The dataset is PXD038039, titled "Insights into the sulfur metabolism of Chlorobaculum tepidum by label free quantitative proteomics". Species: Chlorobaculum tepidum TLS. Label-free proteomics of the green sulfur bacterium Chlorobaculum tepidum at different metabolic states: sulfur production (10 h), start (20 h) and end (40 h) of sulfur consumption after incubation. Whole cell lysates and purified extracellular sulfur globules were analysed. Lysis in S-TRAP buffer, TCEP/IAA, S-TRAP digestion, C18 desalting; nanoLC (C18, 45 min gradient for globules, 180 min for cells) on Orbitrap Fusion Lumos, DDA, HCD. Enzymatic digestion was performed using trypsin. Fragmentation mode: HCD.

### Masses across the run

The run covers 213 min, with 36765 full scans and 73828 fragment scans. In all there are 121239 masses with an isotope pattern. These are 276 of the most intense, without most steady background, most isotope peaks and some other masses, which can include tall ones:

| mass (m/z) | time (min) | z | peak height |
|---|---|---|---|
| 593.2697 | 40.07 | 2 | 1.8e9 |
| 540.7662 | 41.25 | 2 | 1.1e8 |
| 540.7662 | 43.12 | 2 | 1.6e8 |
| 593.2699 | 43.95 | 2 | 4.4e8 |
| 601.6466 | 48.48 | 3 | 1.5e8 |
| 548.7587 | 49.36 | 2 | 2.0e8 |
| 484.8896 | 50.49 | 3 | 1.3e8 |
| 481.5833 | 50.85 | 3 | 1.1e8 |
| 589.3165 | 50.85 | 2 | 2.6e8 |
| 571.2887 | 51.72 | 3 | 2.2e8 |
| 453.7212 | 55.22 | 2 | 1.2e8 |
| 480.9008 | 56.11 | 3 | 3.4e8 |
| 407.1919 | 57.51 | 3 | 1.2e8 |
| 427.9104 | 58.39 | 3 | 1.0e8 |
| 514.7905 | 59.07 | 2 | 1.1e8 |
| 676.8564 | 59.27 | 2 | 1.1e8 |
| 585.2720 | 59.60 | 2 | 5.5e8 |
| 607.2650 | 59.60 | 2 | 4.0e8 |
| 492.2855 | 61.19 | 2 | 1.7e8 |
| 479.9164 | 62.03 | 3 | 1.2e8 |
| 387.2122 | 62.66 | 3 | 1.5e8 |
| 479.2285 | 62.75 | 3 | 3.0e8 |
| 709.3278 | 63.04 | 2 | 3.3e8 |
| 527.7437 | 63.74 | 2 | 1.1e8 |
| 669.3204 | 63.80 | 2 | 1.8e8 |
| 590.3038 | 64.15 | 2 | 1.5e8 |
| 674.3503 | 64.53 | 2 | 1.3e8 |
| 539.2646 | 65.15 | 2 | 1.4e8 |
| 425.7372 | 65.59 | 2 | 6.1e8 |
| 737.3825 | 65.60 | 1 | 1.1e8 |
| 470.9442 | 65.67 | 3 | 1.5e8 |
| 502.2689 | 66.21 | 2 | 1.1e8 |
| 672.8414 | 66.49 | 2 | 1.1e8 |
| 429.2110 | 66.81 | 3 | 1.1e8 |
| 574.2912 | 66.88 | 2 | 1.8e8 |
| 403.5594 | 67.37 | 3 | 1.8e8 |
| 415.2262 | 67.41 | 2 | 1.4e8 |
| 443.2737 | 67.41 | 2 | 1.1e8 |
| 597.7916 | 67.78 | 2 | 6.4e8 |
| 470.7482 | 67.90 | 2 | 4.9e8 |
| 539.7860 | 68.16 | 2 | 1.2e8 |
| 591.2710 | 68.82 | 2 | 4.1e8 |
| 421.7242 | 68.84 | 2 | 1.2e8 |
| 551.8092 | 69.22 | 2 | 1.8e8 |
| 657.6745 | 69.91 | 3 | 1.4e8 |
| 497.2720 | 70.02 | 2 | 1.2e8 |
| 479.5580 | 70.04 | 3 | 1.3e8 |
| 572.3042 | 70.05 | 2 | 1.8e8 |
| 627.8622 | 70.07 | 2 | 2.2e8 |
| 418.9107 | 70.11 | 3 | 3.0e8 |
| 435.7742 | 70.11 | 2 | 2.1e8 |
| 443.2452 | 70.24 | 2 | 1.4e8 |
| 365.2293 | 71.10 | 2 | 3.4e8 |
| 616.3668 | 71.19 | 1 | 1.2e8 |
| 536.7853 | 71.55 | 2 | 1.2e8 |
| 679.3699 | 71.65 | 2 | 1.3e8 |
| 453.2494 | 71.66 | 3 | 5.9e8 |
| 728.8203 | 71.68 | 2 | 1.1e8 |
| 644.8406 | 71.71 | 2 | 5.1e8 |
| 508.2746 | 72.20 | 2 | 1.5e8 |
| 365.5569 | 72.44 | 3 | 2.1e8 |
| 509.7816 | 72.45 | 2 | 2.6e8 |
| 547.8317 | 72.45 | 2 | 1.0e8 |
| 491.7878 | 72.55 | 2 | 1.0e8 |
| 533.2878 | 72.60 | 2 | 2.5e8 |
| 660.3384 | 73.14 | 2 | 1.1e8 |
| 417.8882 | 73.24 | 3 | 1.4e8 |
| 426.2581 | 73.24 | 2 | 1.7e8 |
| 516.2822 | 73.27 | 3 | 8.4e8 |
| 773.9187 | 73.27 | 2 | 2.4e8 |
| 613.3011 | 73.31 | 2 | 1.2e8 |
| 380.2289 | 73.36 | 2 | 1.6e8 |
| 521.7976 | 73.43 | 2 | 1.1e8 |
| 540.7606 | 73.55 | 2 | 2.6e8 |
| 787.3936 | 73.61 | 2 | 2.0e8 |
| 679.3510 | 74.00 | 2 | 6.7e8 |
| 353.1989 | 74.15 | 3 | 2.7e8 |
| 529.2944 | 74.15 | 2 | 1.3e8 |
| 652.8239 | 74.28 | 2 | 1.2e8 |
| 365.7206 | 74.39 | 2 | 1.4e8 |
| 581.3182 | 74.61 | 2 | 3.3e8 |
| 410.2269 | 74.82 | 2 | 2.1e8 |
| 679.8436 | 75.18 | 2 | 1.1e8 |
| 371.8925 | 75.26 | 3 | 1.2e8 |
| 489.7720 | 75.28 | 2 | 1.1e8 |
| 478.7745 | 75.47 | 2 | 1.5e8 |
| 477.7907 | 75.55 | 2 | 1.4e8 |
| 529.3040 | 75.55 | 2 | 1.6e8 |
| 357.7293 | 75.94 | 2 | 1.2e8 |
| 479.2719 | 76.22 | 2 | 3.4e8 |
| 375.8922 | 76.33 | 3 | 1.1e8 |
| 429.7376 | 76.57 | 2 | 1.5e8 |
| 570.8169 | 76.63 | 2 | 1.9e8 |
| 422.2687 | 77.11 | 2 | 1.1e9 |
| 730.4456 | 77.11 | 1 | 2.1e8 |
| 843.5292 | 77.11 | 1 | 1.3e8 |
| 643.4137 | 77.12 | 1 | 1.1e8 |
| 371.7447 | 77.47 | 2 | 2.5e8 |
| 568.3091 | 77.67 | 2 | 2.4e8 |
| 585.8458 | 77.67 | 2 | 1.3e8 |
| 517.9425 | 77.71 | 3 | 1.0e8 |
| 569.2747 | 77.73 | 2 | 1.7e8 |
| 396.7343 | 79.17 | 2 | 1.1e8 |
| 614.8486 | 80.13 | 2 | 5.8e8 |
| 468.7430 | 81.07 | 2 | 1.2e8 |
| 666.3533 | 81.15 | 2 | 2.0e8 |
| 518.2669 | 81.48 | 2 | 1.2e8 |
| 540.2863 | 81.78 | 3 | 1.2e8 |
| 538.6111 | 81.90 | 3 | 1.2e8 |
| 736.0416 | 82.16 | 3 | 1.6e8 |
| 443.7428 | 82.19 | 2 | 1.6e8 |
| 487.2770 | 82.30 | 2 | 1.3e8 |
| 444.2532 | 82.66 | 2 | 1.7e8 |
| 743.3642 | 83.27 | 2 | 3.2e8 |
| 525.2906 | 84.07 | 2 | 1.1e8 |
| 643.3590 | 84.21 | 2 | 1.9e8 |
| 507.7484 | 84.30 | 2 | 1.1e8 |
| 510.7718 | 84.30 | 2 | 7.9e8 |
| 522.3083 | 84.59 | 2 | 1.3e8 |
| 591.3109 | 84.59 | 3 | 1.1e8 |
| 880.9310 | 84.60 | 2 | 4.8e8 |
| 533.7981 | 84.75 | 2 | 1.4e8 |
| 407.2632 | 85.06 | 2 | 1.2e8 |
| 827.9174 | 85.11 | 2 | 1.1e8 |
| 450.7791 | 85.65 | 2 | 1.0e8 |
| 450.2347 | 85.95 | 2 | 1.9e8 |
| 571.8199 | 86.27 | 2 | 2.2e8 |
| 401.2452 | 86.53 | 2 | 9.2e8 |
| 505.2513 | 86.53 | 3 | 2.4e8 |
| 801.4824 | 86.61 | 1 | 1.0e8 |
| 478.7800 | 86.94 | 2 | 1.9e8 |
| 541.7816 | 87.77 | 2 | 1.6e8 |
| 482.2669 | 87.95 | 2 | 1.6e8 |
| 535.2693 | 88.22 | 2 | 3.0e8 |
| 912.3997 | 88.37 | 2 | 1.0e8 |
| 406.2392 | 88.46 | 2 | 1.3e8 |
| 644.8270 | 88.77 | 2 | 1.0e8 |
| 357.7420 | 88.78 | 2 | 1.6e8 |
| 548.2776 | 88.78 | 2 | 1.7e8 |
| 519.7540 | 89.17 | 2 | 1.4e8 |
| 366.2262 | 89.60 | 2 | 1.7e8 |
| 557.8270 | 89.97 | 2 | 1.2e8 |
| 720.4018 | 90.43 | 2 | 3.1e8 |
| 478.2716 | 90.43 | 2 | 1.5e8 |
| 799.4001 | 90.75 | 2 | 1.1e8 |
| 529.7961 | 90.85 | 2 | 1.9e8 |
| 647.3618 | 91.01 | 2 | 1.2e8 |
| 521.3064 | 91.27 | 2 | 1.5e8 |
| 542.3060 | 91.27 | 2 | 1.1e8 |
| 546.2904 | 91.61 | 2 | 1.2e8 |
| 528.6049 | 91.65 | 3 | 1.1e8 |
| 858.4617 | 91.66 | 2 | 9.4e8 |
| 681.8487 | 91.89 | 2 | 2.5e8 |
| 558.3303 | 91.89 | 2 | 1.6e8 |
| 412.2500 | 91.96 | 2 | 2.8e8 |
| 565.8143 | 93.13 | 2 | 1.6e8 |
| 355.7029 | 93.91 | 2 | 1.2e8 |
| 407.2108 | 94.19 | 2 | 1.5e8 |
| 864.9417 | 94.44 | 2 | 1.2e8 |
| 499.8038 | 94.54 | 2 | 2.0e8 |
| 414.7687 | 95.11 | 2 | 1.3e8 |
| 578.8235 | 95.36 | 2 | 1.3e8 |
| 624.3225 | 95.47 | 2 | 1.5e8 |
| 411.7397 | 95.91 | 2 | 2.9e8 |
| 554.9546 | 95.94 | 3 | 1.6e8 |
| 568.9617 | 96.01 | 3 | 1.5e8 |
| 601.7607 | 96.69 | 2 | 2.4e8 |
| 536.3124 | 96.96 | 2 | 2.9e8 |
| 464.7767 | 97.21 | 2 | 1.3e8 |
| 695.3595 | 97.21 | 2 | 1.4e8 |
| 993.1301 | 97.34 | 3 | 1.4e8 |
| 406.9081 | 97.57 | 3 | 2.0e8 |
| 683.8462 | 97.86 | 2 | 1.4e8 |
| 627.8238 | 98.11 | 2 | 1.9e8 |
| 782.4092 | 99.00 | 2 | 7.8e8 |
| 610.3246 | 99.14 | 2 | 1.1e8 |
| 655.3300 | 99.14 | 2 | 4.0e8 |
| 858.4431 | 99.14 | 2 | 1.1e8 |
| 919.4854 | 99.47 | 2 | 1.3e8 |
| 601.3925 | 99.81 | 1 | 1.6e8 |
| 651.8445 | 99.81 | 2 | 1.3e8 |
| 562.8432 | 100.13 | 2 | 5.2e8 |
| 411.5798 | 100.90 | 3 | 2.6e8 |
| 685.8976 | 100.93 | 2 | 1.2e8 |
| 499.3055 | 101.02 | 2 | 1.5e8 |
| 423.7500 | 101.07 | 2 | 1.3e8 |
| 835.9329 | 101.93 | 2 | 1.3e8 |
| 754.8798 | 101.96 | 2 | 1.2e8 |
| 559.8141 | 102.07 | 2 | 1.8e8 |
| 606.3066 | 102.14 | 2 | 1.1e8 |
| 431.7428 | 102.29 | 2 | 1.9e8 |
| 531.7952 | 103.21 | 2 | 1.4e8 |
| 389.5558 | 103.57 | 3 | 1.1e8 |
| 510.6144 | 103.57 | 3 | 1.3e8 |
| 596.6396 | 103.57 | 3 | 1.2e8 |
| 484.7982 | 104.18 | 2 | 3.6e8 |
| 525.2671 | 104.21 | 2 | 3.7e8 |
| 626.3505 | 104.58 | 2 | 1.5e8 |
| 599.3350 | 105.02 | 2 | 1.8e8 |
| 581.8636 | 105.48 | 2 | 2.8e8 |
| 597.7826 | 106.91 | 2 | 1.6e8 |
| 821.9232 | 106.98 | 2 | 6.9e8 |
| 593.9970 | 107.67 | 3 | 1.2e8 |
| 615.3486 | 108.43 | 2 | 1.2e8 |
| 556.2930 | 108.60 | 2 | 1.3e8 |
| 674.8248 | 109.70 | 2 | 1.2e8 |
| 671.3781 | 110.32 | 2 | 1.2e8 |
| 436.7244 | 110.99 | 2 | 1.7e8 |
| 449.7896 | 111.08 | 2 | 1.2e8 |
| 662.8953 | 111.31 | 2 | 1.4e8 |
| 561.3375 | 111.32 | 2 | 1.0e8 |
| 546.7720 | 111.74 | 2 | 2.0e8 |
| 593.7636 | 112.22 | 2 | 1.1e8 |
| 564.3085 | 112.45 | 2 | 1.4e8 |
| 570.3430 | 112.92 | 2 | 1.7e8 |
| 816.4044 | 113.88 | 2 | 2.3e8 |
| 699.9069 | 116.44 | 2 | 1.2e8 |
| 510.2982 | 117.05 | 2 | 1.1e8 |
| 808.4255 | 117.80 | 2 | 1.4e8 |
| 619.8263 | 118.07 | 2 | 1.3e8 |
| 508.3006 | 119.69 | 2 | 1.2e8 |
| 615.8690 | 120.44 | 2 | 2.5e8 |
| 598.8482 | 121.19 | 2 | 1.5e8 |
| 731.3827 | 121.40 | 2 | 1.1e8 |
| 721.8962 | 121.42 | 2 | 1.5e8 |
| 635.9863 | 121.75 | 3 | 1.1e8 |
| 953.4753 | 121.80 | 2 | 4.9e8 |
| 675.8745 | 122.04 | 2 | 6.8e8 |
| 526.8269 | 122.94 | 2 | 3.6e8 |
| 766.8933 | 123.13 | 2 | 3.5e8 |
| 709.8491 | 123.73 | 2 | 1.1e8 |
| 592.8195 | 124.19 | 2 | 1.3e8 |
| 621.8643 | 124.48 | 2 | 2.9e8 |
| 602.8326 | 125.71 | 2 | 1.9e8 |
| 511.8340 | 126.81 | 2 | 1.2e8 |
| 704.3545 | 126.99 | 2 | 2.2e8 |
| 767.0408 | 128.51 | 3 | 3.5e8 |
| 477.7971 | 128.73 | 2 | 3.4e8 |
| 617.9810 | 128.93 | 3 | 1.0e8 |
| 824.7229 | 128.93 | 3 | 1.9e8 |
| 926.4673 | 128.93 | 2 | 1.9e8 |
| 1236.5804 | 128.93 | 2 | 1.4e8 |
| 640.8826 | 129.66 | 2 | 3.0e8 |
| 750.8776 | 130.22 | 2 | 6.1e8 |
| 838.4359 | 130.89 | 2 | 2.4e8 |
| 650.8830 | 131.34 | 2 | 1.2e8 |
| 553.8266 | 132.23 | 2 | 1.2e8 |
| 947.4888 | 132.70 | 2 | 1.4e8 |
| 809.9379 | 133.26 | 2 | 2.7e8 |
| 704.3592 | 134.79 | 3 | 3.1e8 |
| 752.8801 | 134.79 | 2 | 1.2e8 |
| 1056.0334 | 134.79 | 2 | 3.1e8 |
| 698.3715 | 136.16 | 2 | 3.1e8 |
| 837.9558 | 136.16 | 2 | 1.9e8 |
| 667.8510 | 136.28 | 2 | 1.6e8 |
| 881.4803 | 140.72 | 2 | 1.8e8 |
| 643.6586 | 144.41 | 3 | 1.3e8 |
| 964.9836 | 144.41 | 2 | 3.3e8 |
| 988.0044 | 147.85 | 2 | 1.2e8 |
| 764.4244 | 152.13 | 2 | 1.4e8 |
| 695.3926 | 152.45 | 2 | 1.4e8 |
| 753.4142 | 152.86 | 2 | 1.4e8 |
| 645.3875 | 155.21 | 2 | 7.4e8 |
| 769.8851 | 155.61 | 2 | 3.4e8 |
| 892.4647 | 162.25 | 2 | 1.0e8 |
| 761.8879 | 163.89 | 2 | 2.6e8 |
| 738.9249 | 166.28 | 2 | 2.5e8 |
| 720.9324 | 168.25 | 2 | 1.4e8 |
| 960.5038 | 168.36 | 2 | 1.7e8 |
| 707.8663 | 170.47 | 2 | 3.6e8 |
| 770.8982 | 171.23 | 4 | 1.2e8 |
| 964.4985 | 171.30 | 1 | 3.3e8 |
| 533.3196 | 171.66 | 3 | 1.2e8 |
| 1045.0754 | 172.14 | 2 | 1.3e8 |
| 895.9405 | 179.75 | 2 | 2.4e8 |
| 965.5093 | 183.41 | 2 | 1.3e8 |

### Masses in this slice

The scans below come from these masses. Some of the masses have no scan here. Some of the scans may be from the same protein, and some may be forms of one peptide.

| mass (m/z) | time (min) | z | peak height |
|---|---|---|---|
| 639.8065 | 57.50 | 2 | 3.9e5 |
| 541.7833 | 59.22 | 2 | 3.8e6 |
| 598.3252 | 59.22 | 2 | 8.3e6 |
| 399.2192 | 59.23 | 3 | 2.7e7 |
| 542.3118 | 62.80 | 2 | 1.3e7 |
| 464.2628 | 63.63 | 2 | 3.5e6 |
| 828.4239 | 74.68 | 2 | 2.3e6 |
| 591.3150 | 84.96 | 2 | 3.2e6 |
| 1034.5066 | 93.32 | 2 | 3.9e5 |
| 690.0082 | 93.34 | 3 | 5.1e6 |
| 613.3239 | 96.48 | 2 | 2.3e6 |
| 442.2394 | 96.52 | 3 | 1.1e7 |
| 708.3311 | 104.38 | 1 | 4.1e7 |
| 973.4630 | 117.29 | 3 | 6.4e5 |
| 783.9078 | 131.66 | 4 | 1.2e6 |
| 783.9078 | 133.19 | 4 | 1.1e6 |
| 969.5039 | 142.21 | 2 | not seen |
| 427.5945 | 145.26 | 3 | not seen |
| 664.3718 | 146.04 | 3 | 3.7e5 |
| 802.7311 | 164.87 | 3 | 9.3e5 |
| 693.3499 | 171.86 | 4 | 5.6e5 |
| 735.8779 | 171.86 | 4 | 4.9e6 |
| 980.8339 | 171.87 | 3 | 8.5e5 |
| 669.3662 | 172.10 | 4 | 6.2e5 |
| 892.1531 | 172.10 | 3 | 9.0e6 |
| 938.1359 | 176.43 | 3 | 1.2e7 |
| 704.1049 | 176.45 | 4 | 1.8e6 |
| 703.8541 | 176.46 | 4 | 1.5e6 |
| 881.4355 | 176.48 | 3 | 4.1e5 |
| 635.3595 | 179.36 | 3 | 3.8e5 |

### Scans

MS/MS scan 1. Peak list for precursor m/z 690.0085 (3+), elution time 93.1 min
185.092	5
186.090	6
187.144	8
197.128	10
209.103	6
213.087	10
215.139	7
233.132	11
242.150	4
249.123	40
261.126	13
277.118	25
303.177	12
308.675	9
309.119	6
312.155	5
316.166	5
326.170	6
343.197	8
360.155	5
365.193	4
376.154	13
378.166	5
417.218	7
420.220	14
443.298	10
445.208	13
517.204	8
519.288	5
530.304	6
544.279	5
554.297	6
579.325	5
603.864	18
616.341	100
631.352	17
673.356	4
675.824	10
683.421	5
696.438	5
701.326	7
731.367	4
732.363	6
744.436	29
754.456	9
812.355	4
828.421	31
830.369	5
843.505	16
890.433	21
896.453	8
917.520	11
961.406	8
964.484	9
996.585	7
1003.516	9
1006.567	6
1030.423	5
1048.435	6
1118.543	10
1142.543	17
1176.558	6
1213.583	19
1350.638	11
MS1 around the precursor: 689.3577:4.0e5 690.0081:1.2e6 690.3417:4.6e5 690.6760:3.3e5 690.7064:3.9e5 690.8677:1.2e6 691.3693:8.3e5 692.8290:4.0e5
Assignment: FETLQVHAGQEPDPVTGSR, 0.99
Fragment matches: y(4) 420.220 | y(5) 519.288 | y(6) 616.341 | y(6)^2 308.675 | y(7) 731.367 | y(8) 828.421 | y(11) 1142.543 | y(12) 1213.583 | y(13) 1350.638 | y(13)^2 675.824 | y(17)^2 896.453 | b(2) 277.118 | b(3) 378.166 | b(3)-H2O 360.155 | a(2) 249.123 | PD-CO internal 185.092 | TL-CO internal 187.144 | PV internal 197.128 | HA internal 209.103 | PD internal 213.087 | TL internal 215.139 | LQ internal 242.150 | DPV internal 312.155 | TLQ internal 343.197 | QVH internal 365.193
Another precursor seems to contribute: EAGNYVITINGAR/2 at m/z 689.36, with y(3) 303.177 | y(4) 417.218 | y(5) 530.304 | y(6) 631.352 | y(7) 744.436 | y(8) 843.505 | y(9) 1006.567

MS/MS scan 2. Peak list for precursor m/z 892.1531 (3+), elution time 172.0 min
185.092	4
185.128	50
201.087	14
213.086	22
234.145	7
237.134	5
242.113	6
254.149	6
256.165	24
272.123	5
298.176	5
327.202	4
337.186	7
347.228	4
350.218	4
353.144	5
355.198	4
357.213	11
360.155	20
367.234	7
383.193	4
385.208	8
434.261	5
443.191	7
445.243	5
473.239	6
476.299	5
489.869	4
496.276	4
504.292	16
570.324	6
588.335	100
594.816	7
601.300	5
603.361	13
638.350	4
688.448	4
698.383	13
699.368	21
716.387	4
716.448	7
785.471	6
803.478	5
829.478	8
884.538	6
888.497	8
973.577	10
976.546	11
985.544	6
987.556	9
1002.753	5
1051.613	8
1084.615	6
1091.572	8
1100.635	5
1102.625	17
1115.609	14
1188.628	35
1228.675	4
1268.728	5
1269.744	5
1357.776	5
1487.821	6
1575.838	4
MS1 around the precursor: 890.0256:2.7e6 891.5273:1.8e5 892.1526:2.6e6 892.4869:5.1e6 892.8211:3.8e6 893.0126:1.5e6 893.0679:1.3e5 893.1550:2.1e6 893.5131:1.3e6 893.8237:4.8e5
Assignment: IAAEPGVLHVLSVAEPDFIQPGSLSK, 0.99
Fragment matches: y(2) 234.145 | y(3) 347.228 | y(4) 434.261 | y(6) 588.335 | y(7) 716.387 | y(8) 829.478 | y(9) 976.546 | y(10) 1091.572 | y(11) 1188.628 | y(11)^2 594.816 | b(2) 185.128 | b(3) 256.165 | b(4) 385.208 | b(7) 638.350 | b(9) 888.497 | b(10) 987.556 | b(11) 1100.635 | b(14) 1357.776 | y(6)-H2O 570.324 | y(7)-H2O 698.383 | y(7)-NH3 699.368 | b(13)-H2O 1268.728 | a(4) 357.213 | PD-CO internal 185.092 | AE internal 201.087 | PD internal 213.086 | HV internal 237.134 | PGS internal 242.113 | PGV internal 254.149 | AAE internal 272.123 | VLH internal 350.218 | PGSL internal 355.198 | PDF internal 360.155 | PGVL internal 367.234 | EPGV internal 383.193 | PDFI internal 473.239 | PGVLH internal 504.292 | PDFIQ internal 601.300 | PGVLHV internal 603.361

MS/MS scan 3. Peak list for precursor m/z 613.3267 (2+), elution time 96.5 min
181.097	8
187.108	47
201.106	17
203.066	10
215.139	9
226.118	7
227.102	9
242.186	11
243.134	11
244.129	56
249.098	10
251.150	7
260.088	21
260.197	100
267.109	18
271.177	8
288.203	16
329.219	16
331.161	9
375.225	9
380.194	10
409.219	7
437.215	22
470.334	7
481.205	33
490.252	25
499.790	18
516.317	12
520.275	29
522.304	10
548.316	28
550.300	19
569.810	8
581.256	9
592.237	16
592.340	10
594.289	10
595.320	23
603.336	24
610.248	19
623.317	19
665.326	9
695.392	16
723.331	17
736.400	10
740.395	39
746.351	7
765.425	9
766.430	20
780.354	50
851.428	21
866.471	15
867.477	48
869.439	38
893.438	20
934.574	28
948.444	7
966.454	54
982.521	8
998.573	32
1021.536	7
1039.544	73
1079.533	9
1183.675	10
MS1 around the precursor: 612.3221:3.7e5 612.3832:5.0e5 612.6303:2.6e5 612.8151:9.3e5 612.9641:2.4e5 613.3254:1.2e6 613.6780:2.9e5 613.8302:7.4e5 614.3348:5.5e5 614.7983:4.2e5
Assignment: SVGIEHIDDIK, 0.99
Fragment matches: y(2) 260.197 | y(3) 375.225 | y(4) 490.252 | y(5) 603.336 | y(6) 740.395 | y(7) 869.439 | y(8) 982.521 | y(9) 1039.544 | y(9)^2 520.275 | y(10)^2 569.810 | b(2) 187.108 | b(3) 244.129 | b(6) 623.317 | b(7) 736.400 | b(8) 851.428 | b(9) 966.454 | b(10) 1079.533 | y(2)-H2O 242.186 | y(9)-H2O 1021.536 | b(3)-H2O 226.118 | b(9)-H2O 948.444 | a(6) 595.320 | IE-CO internal 215.139 | IE internal 243.134 | EH-H2O internal 249.098 | HI internal 251.150 | EH internal 267.109 | IEH internal 380.194 | GIEH internal 437.215 | HIDD internal 481.205

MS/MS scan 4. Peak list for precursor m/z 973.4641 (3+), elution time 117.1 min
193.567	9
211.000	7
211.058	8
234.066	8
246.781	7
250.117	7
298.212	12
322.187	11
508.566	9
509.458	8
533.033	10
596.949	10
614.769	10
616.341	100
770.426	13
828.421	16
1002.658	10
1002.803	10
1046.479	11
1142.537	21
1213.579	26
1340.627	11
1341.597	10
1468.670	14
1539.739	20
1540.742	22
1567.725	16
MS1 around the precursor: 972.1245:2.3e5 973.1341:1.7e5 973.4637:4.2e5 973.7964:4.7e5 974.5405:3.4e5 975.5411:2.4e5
Assignment: SEDNTFRFETLQVHAGQEPDPVTGSR at M+1, 0.90
Fragment matches: y(6) 616.341 | y(8) 828.421 | y(11) 1142.537 | y(12) 1213.579 | b(12) 1468.670 | b(13) 1567.725 | a(13) 1539.739 | a(13) M+1 1540.742

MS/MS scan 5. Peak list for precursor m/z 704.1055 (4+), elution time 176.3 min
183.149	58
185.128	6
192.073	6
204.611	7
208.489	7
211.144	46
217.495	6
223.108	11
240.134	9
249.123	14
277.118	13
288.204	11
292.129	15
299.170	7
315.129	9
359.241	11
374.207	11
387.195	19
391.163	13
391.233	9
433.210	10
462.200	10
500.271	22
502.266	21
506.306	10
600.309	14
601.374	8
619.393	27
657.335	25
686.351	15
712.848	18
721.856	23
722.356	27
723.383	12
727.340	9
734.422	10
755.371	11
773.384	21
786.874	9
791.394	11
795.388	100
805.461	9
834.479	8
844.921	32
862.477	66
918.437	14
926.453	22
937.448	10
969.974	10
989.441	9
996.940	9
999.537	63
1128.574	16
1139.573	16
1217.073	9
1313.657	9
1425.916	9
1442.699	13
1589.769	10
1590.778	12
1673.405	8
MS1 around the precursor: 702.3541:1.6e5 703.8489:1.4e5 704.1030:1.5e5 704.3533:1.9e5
Assignment: AVPIYQTTSYVFENAEHGADLFALR at M+1, 0.98
Fragment matches: y(2) 288.204 | y(3) 359.241 | y(4) 506.306 | y(5) 619.393 | y(6) 734.422 | y(7) 805.461 | y(8) 862.477 | y(9) 999.537 | y(9)^2 500.271 | y(10) 1128.574 | y(11)^2 600.309 | y(12) 1313.657 | y(12)^2 657.335 | y(13) 1442.699 | y(13)^2 721.856 | y(14) 1589.769 | y(14)^2 795.388 | y(15)^2 844.921 | y(16)^2 926.453 | y(17)^2 969.974 | y(13)-H2O^2 712.848 | y(14)-NH3^2 786.874 | PI-CO internal 183.149 | AL internal 185.128 | PI internal 211.144 | FE-CO internal 249.123 | FE internal 277.118 | YQ internal 292.129 | ENA internal 315.129 | PIY internal 374.207 | FEN internal 391.163 | FENA internal 462.200 | PIYQ internal 502.266 | y(13)^2 M+1 722.356 | y(14) M+1 1590.778

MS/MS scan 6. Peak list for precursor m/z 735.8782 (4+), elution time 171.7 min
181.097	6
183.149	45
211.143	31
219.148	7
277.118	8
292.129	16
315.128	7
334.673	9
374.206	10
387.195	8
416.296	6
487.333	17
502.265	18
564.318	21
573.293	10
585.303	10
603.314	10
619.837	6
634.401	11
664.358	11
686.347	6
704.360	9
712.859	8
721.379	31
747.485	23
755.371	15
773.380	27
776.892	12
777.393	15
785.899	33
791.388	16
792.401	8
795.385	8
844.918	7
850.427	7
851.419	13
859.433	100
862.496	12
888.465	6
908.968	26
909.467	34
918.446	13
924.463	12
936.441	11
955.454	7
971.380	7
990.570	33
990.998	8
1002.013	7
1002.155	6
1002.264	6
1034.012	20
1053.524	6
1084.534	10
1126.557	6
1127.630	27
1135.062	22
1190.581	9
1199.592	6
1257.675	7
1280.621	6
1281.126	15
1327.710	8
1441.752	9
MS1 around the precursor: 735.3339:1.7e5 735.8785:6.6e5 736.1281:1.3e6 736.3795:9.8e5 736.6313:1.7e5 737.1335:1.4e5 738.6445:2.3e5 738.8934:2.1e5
Assignment: AVPIYQTTSYVFENAEHGADLFALRK, 0.99
Fragment matches: y(3) 416.296 | y(4) 487.333 | y(5) 634.401 | y(6) 747.485 | y(9) 990.570 | y(10) 1127.630 | y(10)^2 564.318 | y(12) 1327.710 | y(12)^2 664.358 | y(13) 1441.752 | y(13)^2 721.379 | y(14)^2 785.899 | y(15)^2 859.433 | y(15)^3 573.293 | y(16)^2 908.968 | y(18)^2 1034.012 | y(19)^2 1084.534 | y(20)^2 1135.062 | y(22)^2 1280.621 | y(11)-H2O^2 619.837 | y(13)-NH3^2 712.859 | y(14)-H2O^2 776.892 | y(14)-NH3^2 777.393 | y(15)-H2O^2 850.427 | y(20)-NH3^2 1126.557 | y(21)-NH3^2 1190.581 | PI-CO internal 183.149 | PI internal 211.143 | FE internal 277.118 | YQ internal 292.129 | ENA internal 315.128 | PIY internal 374.206 | PIYQ internal 502.265 | PIYQT internal 603.314 | PIYQTT internal 704.360 | y(16)^2 M+1 909.467 | y(22)^2 M+1 1281.126

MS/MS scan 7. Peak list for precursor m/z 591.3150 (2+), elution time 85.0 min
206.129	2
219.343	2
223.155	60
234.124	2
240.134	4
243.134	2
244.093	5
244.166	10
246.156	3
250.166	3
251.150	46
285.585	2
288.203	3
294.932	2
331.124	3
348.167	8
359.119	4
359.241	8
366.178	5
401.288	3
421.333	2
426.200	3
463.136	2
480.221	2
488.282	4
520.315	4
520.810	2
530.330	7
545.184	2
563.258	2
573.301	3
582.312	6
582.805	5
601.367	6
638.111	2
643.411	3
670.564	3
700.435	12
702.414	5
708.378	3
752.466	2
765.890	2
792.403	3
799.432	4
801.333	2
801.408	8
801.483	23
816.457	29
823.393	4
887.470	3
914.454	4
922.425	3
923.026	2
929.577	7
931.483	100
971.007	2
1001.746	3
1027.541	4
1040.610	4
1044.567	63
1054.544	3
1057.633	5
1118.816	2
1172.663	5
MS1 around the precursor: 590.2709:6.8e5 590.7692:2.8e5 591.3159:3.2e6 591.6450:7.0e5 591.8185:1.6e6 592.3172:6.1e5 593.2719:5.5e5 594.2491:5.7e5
Assignment: HLDNTLELAR, 0.99
Fragment matches: y(2) 246.156 | y(3) 359.241 | y(4) 488.282 | y(5) 601.367 | y(6) 702.414 | y(7) 816.457 | y(8) 931.483 | y(9) 1044.567 | b(2) 251.150 | b(3) 366.178 | b(4) 480.221 | b(7) 823.393 | y(7)-NH3 799.432 | y(8)-NH3 914.454 | y(9)-NH3 1027.541 | b(3)-H2O 348.167 | b(5)-H2O 563.258 | a(2) 223.155 | parent-H2O^2 582.312 | parent-NH3^2 582.805 | LE internal 243.134 | DNT internal 331.124
Another precursor seems to contribute: AVADNEDQKTGIEIIR/3 at m/z 591.31, with y(2) 288.203 | y(3) 401.288 | y(4) 530.330 | y(5) 643.411 | y(6) 700.435 | y(7) 801.483 | y(8) 929.577 | y(9) 1057.633 | y(10) 1172.663

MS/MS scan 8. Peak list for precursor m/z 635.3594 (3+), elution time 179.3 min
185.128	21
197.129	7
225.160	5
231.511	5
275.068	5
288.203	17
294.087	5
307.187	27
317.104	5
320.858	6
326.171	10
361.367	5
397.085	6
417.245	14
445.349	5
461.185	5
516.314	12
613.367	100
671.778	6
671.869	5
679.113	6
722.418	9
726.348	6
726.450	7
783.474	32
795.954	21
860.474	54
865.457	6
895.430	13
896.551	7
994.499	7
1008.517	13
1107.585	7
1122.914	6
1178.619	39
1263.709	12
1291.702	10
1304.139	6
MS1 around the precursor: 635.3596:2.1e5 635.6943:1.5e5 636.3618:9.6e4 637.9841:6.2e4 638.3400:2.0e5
Assignment: ALEFYRDLLGLPVELR, 0.99
Fragment matches: y(2) 288.203 | y(3) 417.245 | y(4) 516.314 | y(5) 613.367 | y(5)^2 307.187 | y(6) 726.450 | y(7) 783.474 | y(8) 896.551 | y(12)^2 722.418 | y(13)^2 795.954 | y(14)^2 860.474 | b(2) 185.128 | b(7) 895.430 | b(8) 1008.517 | b(10) 1178.619 | b(11) 1291.702 | a(11) 1263.709 | PV internal 197.129 | PVE internal 326.171

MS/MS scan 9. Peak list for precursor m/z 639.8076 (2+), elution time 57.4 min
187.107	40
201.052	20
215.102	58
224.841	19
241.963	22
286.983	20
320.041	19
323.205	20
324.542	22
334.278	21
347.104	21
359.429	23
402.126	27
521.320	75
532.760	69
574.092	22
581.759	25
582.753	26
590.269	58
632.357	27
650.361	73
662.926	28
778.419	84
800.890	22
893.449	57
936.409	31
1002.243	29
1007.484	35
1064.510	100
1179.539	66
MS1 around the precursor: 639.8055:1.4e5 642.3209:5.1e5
Assignment: VDGNDQEAFRK, 0.99
Fragment matches: y(4) 521.320 | y(5) 650.361 | y(6) 778.419 | y(7) 893.449 | y(8) 1007.484 | y(9) 1064.510 | y(9)^2 532.760 | y(10) 1179.539 | y(10)^2 590.269 | b(2) 215.102 | y(5)-H2O 632.357 | y(10)-NH3^2 581.759 | a(2) 187.107 | DGND internal 402.126

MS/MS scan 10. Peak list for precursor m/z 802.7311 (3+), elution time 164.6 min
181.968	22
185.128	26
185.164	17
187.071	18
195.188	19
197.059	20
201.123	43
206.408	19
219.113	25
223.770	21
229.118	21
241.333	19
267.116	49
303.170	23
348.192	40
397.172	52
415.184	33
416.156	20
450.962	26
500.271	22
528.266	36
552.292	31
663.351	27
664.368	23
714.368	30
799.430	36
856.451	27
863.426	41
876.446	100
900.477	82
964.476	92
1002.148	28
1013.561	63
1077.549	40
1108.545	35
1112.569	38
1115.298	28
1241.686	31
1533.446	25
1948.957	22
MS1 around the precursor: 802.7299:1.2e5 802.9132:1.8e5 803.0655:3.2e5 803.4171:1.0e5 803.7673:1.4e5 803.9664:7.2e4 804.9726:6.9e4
Assignment: ALYMESIGNPAFHVPDFDAIAK, 0.90
Fragment matches: y(6) 664.368 | y(8) 876.446 | y(10) 1112.569 | y(13)^2 714.368 | y(16)^2 856.451 | y(18)^2 964.476 | b(2) 185.128 | b(3) 348.192 | y(2)-NH3 201.123 | y(5)-NH3 500.271 | PAFHV internal 552.292
Another precursor seems to contribute: EGIDLLTAEDILM[+15.9949]R/2 at m/z 802.91, with b(2) 187.071 | b(4) 415.184 | b(5) 528.266 | y(5) 663.351 | y(7) 863.426

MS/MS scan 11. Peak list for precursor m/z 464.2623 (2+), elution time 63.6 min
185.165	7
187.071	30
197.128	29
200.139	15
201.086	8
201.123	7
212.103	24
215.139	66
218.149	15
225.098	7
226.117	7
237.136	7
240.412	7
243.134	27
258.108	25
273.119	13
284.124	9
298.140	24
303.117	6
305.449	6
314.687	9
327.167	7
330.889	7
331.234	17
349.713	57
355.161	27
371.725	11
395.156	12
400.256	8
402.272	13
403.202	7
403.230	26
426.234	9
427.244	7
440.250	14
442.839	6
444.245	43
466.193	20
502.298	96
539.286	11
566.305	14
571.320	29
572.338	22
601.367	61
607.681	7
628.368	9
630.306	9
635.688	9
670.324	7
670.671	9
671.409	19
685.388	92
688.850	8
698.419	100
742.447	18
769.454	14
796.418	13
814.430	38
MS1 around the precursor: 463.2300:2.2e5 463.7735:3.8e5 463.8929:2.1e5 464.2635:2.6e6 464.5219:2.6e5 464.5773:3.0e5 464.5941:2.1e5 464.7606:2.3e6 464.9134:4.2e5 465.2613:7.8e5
Assignment: IEGPEAIAK, 0.99
Fragment matches: y(2) 218.149 | y(3) 331.234 | y(4) 402.272 | y(6) 628.368 | y(6)^2 314.687 | y(7) 685.388 | y(8) 814.430 | b(2) 243.134 | y(2)-H2O 200.139 | y(2)-NH3 201.123 | y(8)-H2O 796.418 | a(2) 215.139 | EGP internal 284.124 | PEA internal 298.140 | GPEA internal 355.161

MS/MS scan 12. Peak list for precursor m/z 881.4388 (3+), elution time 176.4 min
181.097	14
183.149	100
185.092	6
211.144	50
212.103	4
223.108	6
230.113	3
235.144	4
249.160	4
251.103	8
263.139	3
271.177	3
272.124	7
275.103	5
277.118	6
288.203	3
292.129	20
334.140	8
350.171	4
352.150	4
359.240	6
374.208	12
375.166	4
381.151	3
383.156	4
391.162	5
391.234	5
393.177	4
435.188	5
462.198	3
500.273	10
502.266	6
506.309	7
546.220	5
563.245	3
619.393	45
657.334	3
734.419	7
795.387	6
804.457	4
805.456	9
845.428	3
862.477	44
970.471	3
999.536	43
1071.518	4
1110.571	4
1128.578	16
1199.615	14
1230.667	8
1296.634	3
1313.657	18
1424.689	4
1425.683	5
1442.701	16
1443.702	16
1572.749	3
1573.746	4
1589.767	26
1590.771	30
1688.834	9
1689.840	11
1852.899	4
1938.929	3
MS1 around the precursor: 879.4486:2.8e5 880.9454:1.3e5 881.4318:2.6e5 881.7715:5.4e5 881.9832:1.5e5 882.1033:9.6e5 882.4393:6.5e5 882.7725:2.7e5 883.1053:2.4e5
Assignment: PIYQTTSYVFENAEHGADLFALR, 0.90
Fragment matches: y(2) 288.203 | y(3) 359.240 | y(4) 506.309 | y(5) 619.393 | y(6) 734.419 | y(7) 805.456 | y(8) 862.477 | y(9) 999.536 | y(9)^2 500.273 | y(10) 1128.578 | y(11) 1199.615 | y(12) 1313.657 | y(12)^2 657.334 | y(13) 1442.701 | y(14) 1589.767 | y(14)^2 795.387 | y(15) 1688.834 | y(17) 1938.929 | b(2) 211.144 | b(3) 374.208 | b(4) 502.266 | y(2)-NH3 271.177 | y(10)-H2O 1110.571 | y(12)-NH3 1296.634 | y(13)-H2O 1424.689 | y(14)-NH3 1572.749 | a(2) 183.149 | QT-H2O internal 212.103 | SY-CO internal 223.108 | QT internal 230.113 | YV-CO internal 235.144 | SY internal 251.103 | YV internal 263.139 | FE internal 277.118 | YQ internal 292.129 | TSY-H2O internal 334.140 | SYV internal 350.171 | TSY internal 352.150 | YQT-H2O internal 375.166 | HGAD internal 381.151 | FEN internal 391.162 | YQT internal 393.177 | FENA internal 462.198 | y(13)-H2O M+1 1425.683 | y(13) M+1 1443.702 | y(14)-NH3 M+1 1573.746 | y(14) M+1 1590.771 | y(15) M+1 1689.840

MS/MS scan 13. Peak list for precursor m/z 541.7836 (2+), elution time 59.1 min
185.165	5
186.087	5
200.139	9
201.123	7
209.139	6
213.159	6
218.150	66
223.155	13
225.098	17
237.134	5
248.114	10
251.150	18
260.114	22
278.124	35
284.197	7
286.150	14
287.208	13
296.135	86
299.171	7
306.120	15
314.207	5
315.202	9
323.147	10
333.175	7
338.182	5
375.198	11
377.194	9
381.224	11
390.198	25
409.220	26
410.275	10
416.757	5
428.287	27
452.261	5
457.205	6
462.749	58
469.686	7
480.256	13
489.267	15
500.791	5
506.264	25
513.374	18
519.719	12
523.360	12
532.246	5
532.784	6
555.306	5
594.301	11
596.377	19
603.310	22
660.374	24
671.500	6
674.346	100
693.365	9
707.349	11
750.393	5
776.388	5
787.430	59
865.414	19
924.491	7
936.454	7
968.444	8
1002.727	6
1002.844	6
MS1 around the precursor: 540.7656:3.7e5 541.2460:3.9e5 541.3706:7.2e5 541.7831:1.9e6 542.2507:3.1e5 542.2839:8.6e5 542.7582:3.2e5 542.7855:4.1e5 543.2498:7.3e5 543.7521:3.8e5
Assignment: ASHLANVGDAK, 0.99
Fragment matches: y(2) 218.150 | y(3) 333.175 | y(4) 390.198 | y(5) 489.267 | y(6) 603.310 | y(7) 674.346 | y(8) 787.430 | y(9) 924.491 | y(9)^2 462.749 | y(10)^2 506.264 | b(3) 296.135 | b(4) 409.220 | b(5) 480.256 | b(6) 594.301 | b(7) 693.365 | b(8) 750.393 | b(9) 865.414 | b(10) 936.454 | y(2)-H2O 200.139 | y(2)-NH3 201.123 | b(3)-H2O 278.124 | b(7)-H2O^2 338.182 | a(4) 381.224 | a(5) 452.261 | AN internal 186.087 | HL-CO internal 223.155 | SH internal 225.098 | HL internal 251.150 | LAN internal 299.171

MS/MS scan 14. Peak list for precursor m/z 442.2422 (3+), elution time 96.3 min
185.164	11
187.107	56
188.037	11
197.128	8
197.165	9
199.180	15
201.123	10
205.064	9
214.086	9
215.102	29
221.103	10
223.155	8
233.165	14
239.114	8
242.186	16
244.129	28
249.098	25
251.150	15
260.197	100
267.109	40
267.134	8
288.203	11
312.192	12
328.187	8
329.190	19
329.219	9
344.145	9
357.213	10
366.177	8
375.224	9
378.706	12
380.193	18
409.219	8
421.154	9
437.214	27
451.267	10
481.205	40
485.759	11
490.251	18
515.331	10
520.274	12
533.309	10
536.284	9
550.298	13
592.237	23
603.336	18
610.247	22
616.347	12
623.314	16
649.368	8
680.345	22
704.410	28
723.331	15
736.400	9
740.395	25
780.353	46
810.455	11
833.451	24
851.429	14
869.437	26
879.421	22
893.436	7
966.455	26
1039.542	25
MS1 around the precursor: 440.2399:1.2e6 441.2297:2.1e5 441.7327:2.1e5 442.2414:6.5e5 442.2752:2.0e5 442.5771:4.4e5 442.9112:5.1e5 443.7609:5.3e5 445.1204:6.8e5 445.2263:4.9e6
Relative to scan 3, this peptide measures about 99.07 Da heavier. Recurring here: scan 3's y(2), y(3), y(4), y(5), y(6), y(7), y(9) and y(9)^2.
Assignment: VSVGIEHIDDIK, 0.99
Fragment matches: y(2) 260.197 | y(3) 375.224 | y(4) 490.251 | y(5) 603.336 | y(6) 740.395 | y(7) 869.437 | y(9) 1039.542 | y(9)^2 520.274 | y(11)^3 409.219 | b(2) 187.107 | y(2)-H2O 242.186 | y(3)-H2O 357.213 | y(7)-H2O 851.429 | SVG internal 244.129 | IDD internal 344.145 | HID internal 366.177 | IEH internal 380.193 | GIEH internal 437.214 | HIDD internal 481.205

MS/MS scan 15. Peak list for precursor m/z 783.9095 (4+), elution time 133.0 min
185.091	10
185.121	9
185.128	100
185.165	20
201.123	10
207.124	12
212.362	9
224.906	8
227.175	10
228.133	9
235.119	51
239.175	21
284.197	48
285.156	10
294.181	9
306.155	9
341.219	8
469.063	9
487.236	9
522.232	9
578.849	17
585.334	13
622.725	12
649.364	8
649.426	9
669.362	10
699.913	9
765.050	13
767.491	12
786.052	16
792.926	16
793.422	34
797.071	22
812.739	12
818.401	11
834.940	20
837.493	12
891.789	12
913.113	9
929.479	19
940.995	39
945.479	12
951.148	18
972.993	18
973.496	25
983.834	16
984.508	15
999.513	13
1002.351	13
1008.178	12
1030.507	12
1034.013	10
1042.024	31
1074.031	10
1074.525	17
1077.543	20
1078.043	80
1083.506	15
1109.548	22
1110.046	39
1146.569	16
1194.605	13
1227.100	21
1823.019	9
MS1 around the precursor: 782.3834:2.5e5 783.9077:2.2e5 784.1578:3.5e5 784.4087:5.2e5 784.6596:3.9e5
Assignment: IAVLGLNPHASDGGVM[+15.9949]GNEETTVIRPAIER, 0.90
Fragment matches: y(5) 585.334 | y(14)^2 792.926 | y(18)^2 972.993 | y(19)^2 1030.507 | y(20)^2 1074.031 | y(21)^2 1109.548 | b(2) 185.128 | b(3) 284.197 | y(7)-NH3 837.493 | y(18)-CH4SO^2 940.995 | y(20)-CH4SO^2 1042.024 | y(21)-CH4SO^2 1077.543 | GLN internal 285.156 | PHA internal 306.155 | AVLG internal 341.219 | y(18)^2 M+1 973.496 | y(20)^2 M+1 1074.525 | y(21)^2 M+1 1110.046

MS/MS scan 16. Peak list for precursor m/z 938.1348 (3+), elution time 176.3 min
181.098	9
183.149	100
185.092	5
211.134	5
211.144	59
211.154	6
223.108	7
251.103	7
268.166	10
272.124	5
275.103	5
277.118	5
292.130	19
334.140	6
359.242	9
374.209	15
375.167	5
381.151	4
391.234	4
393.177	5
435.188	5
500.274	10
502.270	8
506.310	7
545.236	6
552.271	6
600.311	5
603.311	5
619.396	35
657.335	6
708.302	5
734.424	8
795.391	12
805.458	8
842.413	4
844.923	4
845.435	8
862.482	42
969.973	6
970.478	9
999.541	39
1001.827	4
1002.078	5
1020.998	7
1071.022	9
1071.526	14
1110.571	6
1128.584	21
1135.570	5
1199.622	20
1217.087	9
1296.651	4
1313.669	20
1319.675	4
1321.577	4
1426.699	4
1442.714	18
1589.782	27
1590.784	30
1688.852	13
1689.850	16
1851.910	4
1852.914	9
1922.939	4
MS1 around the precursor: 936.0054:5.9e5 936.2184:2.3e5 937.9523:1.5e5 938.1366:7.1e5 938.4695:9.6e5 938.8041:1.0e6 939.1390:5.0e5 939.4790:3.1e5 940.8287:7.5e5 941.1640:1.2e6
Against scan 6, this peptide measures about 128.10 Da lighter. Moved by the same mass: scan 6's y(4) to 359.242 (y(3) here), y(5) to 506.310 (y(4) here), y(6) to 619.396 (y(5) here), y(9) to 862.482 (y(8) here), y(10) to 999.541 (y(9) here).
Assignment: AVPIYQTTSYVFENAEHGADLFALR, 0.99
Fragment matches: y(3) 359.242 | y(4) 506.310 | y(5) 619.396 | y(6) 734.424 | y(7) 805.458 | y(8) 862.482 | y(9) 999.541 | y(9)^2 500.274 | y(10) 1128.584 | y(11) 1199.622 | y(11)^2 600.311 | y(12) 1313.669 | y(12)^2 657.335 | y(13) 1442.714 | y(14) 1589.782 | y(14)^2 795.391 | y(15) 1688.852 | y(15)^2 844.923 | y(16) 1851.910 | y(17)^2 969.973 | y(19)^2 1071.022 | b(3) 268.166 | y(10)-H2O 1110.571 | y(12)-NH3 1296.651 | PI-CO internal 183.149 | PI internal 211.144 | SY-CO internal 223.108 | SY internal 251.103 | FE internal 277.118 | YQ internal 292.130 | PIY internal 374.209 | YQT-H2O internal 375.167 | HGAD internal 381.151 | YQT internal 393.177 | PIYQ internal 502.270 | y(17)^2 M+1 970.478 | y(19)^2 M+1 1071.526 | y(14) M+1 1590.784 | y(15) M+1 1689.850 | y(16) M+1 1852.914

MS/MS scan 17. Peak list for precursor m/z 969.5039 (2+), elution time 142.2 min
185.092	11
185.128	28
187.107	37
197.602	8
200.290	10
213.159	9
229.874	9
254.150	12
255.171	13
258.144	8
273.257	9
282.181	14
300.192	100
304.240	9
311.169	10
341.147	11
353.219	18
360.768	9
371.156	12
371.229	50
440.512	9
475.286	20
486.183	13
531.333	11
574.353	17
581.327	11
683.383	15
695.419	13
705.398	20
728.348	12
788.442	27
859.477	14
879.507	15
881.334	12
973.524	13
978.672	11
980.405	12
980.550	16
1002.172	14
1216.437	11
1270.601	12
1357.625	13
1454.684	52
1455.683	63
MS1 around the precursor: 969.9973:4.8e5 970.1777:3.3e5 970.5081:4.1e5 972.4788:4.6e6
Assignment: SVLALPSGEDTYMVAGSLK, 0.90
Fragment matches: y(5) 475.286 | y(6) 574.353 | y(7) 705.398 | y(12) 1270.601 | y(13) 1357.625 | y(14) 1454.684 | b(2) 187.107 | b(3) 300.192 | b(4) 371.229 | b(3)-H2O 282.181 | b(4)-H2O 353.219 | PS internal 185.092 | LA internal 185.128 | VL internal 213.159 | GSL internal 258.144 | PSGE internal 371.156 | PSGED internal 486.183 | y(14) M+1 1455.683
Another precursor seems to contribute: KLAGNQAPVTPDQAESVVQNAPQLFAGR/3 at m/z 969.51, with b(7) 683.383 | y(7) 788.442 | y(8) 859.477 | b(9) 879.507 | y(9) 973.524 | b(10) 980.550

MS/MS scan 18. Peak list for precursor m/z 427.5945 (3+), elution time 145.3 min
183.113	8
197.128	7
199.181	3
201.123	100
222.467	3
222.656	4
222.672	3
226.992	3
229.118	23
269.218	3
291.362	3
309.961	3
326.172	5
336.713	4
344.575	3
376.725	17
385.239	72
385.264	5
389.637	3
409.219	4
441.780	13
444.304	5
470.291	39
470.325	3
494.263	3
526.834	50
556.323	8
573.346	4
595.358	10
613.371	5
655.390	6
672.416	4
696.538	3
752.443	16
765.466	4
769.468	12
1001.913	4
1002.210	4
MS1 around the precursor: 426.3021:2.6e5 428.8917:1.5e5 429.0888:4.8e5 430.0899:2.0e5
Assignment: DLLGLPVELRR, 0.99
Fragment matches: y(3) 444.304 | y(3)^2 222.656 | y(4) 573.346 | y(5) 672.416 | y(5)^2 336.713 | y(6) 769.468 | y(6)^2 385.239 | y(7)^2 441.780 | y(8)^2 470.291 | y(9)^2 526.834 | b(2) 229.118 | y(4)-NH3 556.323 | y(5)-NH3 655.390 | y(6)-NH3 752.443 | y(6)-NH3^2 376.725 | a(2) 201.123 | PV internal 197.128 | PVE internal 326.172 | PVELR internal 595.358

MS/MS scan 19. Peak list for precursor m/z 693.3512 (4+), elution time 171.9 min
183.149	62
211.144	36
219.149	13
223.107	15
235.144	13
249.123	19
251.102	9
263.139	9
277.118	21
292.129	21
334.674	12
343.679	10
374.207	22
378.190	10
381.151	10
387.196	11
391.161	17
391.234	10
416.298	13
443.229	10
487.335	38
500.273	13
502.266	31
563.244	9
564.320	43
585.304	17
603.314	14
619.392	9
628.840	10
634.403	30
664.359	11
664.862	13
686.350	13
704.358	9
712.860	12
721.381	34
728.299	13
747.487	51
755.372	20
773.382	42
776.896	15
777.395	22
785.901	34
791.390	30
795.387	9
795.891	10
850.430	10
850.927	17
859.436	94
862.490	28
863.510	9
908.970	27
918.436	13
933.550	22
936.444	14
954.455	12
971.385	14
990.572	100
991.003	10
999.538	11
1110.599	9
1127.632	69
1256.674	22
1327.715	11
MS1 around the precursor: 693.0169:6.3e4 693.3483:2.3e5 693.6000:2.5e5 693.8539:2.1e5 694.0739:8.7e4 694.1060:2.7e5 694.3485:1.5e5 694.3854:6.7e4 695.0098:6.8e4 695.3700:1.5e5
Compared with scan 12, this peptide measures about 128.08 Da heavier. Shared peaks include that scan's b(2), b(3) and b(4). Moved by the same mass: that scan's y(4) to 634.403 (y(5) here), y(5) to 747.487 (y(6) here), y(7) to 933.550 (y(8) here), y(8) to 990.572 (y(9) here), y(9) to 1127.632 (y(10) here).
Assignment: PIYQTTSYVFENAEHGADLFALRK, 0.99
Fragment matches: y(3) 416.298 | y(4) 487.335 | y(5) 634.403 | y(6) 747.487 | y(8) 933.550 | y(9) 990.572 | y(10) 1127.632 | y(10)^2 564.320 | y(11) 1256.674 | y(11)^2 628.840 | y(12) 1327.715 | y(12)^2 664.359 | y(13)^2 721.381 | y(14)^2 785.901 | y(15)^2 859.436 | y(16)^2 908.970 | b(2) 211.144 | b(3) 374.207 | b(4) 502.266 | b(5) 603.314 | b(6) 704.358 | b(7) 791.390 | b(8) 954.455 | y(10)-NH3 1110.599 | y(13)-NH3^2 712.860 | y(14)-H2O^2 776.896 | y(14)-NH3^2 777.395 | y(15)-H2O^2 850.430 | y(15)-NH3^2 850.927 | b(5)-H2O 585.304 | b(6)-H2O 686.350 | b(7)-H2O 773.382 | b(8)-H2O 936.444 | a(2) 183.149 | SY-CO internal 223.107 | YV-CO internal 235.144 | FE-CO internal 249.123 | SY internal 251.102 | YV internal 263.139 | FE internal 277.118 | YQ internal 292.129 | HGAD internal 381.151 | FEN internal 391.161 | y(12)^2 M+1 664.862

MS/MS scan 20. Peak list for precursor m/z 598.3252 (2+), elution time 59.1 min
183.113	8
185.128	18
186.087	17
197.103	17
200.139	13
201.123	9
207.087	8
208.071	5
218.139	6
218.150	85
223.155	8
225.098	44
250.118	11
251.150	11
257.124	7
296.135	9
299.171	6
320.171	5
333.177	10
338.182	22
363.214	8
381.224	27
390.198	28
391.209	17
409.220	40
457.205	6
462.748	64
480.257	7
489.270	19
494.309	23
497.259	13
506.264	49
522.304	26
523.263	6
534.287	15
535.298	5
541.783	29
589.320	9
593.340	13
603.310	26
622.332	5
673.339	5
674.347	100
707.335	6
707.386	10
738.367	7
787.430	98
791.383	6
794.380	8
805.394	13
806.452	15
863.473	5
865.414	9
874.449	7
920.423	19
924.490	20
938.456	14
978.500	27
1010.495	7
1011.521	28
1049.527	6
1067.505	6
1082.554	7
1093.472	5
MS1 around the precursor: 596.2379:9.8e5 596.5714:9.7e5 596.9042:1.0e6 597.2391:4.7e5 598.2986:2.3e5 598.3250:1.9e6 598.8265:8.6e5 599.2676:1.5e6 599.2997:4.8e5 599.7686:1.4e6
Against scan 13, the neutral mass is about 113.08 Da heavier. The two peak together, so the shorter may have broken off the longer in the ion source. The peaks in common include scan 13's y(4), y(5), y(6), y(7), y(8), y(9), y(9)^2 and y(10)^2. Moved by the same mass: that scan's b(3) to 409.220 (b(4) here), b(4) to 522.304 (b(5) here), b(5) to 593.340 (b(6) here), b(6) to 707.386 (b(7) here), b(7) to 806.452 (b(8) here).
Assignment: LASHLANVGDAK, 0.99
Fragment matches: y(2) 218.150 | y(3) 333.177 | y(4) 390.198 | y(5) 489.270 | y(6) 603.310 | y(7) 674.347 | y(8) 787.430 | y(9) 924.490 | y(9)^2 462.748 | y(10) 1011.521 | y(10)^2 506.264 | y(11) 1082.554 | y(11)^2 541.783 | b(2) 185.128 | b(4) 409.220 | b(5) 522.304 | b(6) 593.340 | b(7) 707.386 | b(8) 806.452 | b(9) 863.473 | b(10) 978.500 | y(2)-H2O 200.139 | y(2)-NH3 201.123 | y(10)-H2O^2 497.259 | b(4)-H2O 391.209 | a(4) 381.224 | a(5) 494.309 | parent-H2O^2 589.320 | AN internal 186.087 | SH-CO internal 197.103 | SH-H2O internal 207.087 | HL-CO internal 223.155 | SH internal 225.098 | HL internal 251.150 | ASH internal 296.135 | LAN internal 299.171 | SHL-H2O internal 320.171 | SHL internal 338.182

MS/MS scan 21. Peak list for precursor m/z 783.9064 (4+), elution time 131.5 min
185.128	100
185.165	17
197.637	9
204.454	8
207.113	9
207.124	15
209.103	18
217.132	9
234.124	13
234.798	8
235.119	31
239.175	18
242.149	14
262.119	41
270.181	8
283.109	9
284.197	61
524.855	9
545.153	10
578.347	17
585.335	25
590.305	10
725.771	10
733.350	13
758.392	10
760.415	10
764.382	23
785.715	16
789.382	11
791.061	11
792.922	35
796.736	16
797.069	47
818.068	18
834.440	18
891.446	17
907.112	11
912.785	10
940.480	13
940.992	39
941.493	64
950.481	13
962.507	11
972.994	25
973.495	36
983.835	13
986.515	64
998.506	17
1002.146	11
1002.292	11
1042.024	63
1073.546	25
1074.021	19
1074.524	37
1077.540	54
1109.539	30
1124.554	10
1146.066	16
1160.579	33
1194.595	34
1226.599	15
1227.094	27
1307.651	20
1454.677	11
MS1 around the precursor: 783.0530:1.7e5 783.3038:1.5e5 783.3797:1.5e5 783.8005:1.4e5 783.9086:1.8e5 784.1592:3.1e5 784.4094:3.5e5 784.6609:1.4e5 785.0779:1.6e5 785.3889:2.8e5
The same precursor as scan 15, but 2 min earlier. Recurring here: scan 15's b(2), b(3), y(5), y(14)^2, y(18)^2, y(20)^2 and y(21)^2.
Assignment: IAVLGLNPHASDGGVM[+15.9949]GNEETTVIRPAIER, 0.90
Fragment matches: y(5) 585.335 | y(10)^2 578.347 | y(14)^2 792.922 | y(18)^2 972.994 | y(20)^2 1074.021 | y(21)^2 1109.539 | y(22)^3 785.715 | y(23)^2 1226.599 | y(23)^3 818.068 | y(26)^3 912.785 | y(27)^3 950.481 | b(2) 185.128 | b(3) 284.197 | y(18)-CH4SO^2 940.992 | y(20)-CH4SO^2 1042.024 | y(21)-CH4SO^2 1077.540 | y(23)-CH4SO^2 1194.595 | VLG internal 270.181 | y(18)-CH4SO^2 M+1 941.493 | y(18)^2 M+1 973.495 | y(20)^2 M+1 1074.524 | y(23)^2 M+1 1227.094

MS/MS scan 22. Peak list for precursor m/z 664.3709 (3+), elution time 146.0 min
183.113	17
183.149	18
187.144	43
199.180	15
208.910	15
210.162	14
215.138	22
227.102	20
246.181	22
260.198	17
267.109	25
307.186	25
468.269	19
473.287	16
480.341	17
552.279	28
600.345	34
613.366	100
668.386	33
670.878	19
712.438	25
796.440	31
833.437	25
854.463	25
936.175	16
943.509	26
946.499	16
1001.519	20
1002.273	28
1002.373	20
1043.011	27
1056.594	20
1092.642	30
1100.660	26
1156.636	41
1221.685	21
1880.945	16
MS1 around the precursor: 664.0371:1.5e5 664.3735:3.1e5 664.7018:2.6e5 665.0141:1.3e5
Assignment: VALATIHEPLSM[+15.9949]VPELVR, 0.90
Fragment matches: y(5) 613.366 | y(5)^2 307.186 | y(6) 712.438 | y(8) 946.499 | y(10) 1156.636 | y(15)^2 854.463 | y(10)-CH4SO 1092.642 | y(11)-CH4SO 1221.685

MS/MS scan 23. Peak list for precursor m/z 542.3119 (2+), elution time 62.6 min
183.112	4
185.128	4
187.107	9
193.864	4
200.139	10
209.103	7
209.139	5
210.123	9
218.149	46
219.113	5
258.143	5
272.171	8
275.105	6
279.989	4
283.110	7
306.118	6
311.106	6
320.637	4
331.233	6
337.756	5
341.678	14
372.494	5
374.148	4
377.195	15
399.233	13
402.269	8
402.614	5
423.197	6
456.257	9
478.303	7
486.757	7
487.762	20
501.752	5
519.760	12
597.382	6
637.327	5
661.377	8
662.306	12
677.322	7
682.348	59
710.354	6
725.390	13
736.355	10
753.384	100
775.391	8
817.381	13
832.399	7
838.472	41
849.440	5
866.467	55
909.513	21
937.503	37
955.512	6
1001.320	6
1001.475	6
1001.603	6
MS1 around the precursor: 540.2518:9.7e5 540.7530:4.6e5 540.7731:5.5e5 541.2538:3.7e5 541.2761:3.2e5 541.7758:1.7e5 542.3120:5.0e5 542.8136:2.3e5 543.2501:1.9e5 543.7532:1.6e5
Relative to scan 11, this peptide measures about 156.10 Da heavier. Shared peaks include scan 11's y(2), y(3) and y(4). Shifted by that mass: scan 11's b(2) to 399.233 (b(3) here).
Assignment: RIEGPEAIAK, 0.99
Fragment matches: y(2) 218.149 | y(3) 331.233 | y(4) 402.269 | b(3) 399.233 | b(4) 456.257 | b(6) 682.348 | b(6)^2 341.678 | b(7) 753.384 | b(7)^2 377.195 | b(8) 866.467 | b(9) 937.503 | y(2)-H2O 200.139 | b(7)-NH3 736.355 | b(8)-NH3 849.440 | a(7) 725.390 | a(8) 838.472 | a(9) 909.513 | AI internal 185.128

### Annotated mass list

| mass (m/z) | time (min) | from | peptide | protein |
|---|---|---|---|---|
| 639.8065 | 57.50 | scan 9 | VDGNDQEAFRK | cysD |
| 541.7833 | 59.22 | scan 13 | ASHLANVGDAK | cysD |
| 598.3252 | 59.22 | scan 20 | LASHLANVGDAK | cysD |
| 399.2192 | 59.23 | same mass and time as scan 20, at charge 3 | LASHLANVGDAK | cysD |
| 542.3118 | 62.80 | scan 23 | RIEGPEAIAK | pdxA |
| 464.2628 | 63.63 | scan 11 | IEGPEAIAK | pdxA |
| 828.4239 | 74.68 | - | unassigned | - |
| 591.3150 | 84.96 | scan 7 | HLDNTLELAR | cysD |
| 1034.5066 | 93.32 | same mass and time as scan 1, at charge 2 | FETLQVHAGQEPDPVTGSR | cysD |
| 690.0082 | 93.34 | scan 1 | FETLQVHAGQEPDPVTGSR | cysD |
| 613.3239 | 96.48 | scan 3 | SVGIEHIDDIK | cysD |
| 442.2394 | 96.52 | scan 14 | VSVGIEHIDDIK | cysD |
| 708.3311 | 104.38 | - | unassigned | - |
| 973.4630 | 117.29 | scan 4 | SEDNTFRFETLQVHAGQEPDPVTGSR at M+1 | cysD |
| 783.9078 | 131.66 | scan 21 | IAVLGLNPHASDGGVM[+15.9949]GNEETTVIRPAIER | pdxA |
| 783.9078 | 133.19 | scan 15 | IAVLGLNPHASDGGVM[+15.9949]GNEETTVIRPAIER | pdxA |
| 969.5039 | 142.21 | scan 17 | SVLALPSGEDTYMVAGSLK | pdxA |
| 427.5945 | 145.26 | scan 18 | DLLGLPVELRR | pdxA |
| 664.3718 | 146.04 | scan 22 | VALATIHEPLSM[+15.9949]VPELVR | pdxA |
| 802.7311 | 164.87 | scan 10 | ALYMESIGNPAFHVPDFDAIAK | cysD |
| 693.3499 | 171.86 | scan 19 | PIYQTTSYVFENAEHGADLFALRK | cysD |
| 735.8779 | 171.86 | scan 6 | AVPIYQTTSYVFENAEHGADLFALRK | cysD |
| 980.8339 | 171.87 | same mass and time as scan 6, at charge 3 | AVPIYQTTSYVFENAEHGADLFALRK | cysD |
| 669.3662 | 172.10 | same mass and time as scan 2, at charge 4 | IAAEPGVLHVLSVAEPDFIQPGSLSK | pdxA |
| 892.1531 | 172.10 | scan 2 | IAAEPGVLHVLSVAEPDFIQPGSLSK | pdxA |
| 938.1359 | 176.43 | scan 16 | AVPIYQTTSYVFENAEHGADLFALR | cysD |
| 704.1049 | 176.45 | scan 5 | AVPIYQTTSYVFENAEHGADLFALR at M+1 | cysD |
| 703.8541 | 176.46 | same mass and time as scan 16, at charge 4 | AVPIYQTTSYVFENAEHGADLFALR | cysD |
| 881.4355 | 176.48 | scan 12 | PIYQTTSYVFENAEHGADLFALR | cysD |
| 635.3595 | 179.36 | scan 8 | ALEFYRDLLGLPVELR | pdxA |

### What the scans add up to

- Scans 1, 3, 4, 5, 6, 7, 9, 10, 12, 13, 14, 16, 19 and 20: 13 peptides of O-acetylhomoserine (Thiol)-lyase (cysD, Q8KES8). These scans cover residues 2-53, 134-144, 152-173, 299-308, 365-376 and 407-418 of its 429 residues.
- Scans 2, 8, 11, 15, 17, 18, 21, 22 and 23: 8 peptides of Pyridoxal phosphate biosynthetic protein PdxA (pdxA, Q8KEU1). These scans cover residues 21-91, 162-179 and 205-234 of its 334 residues.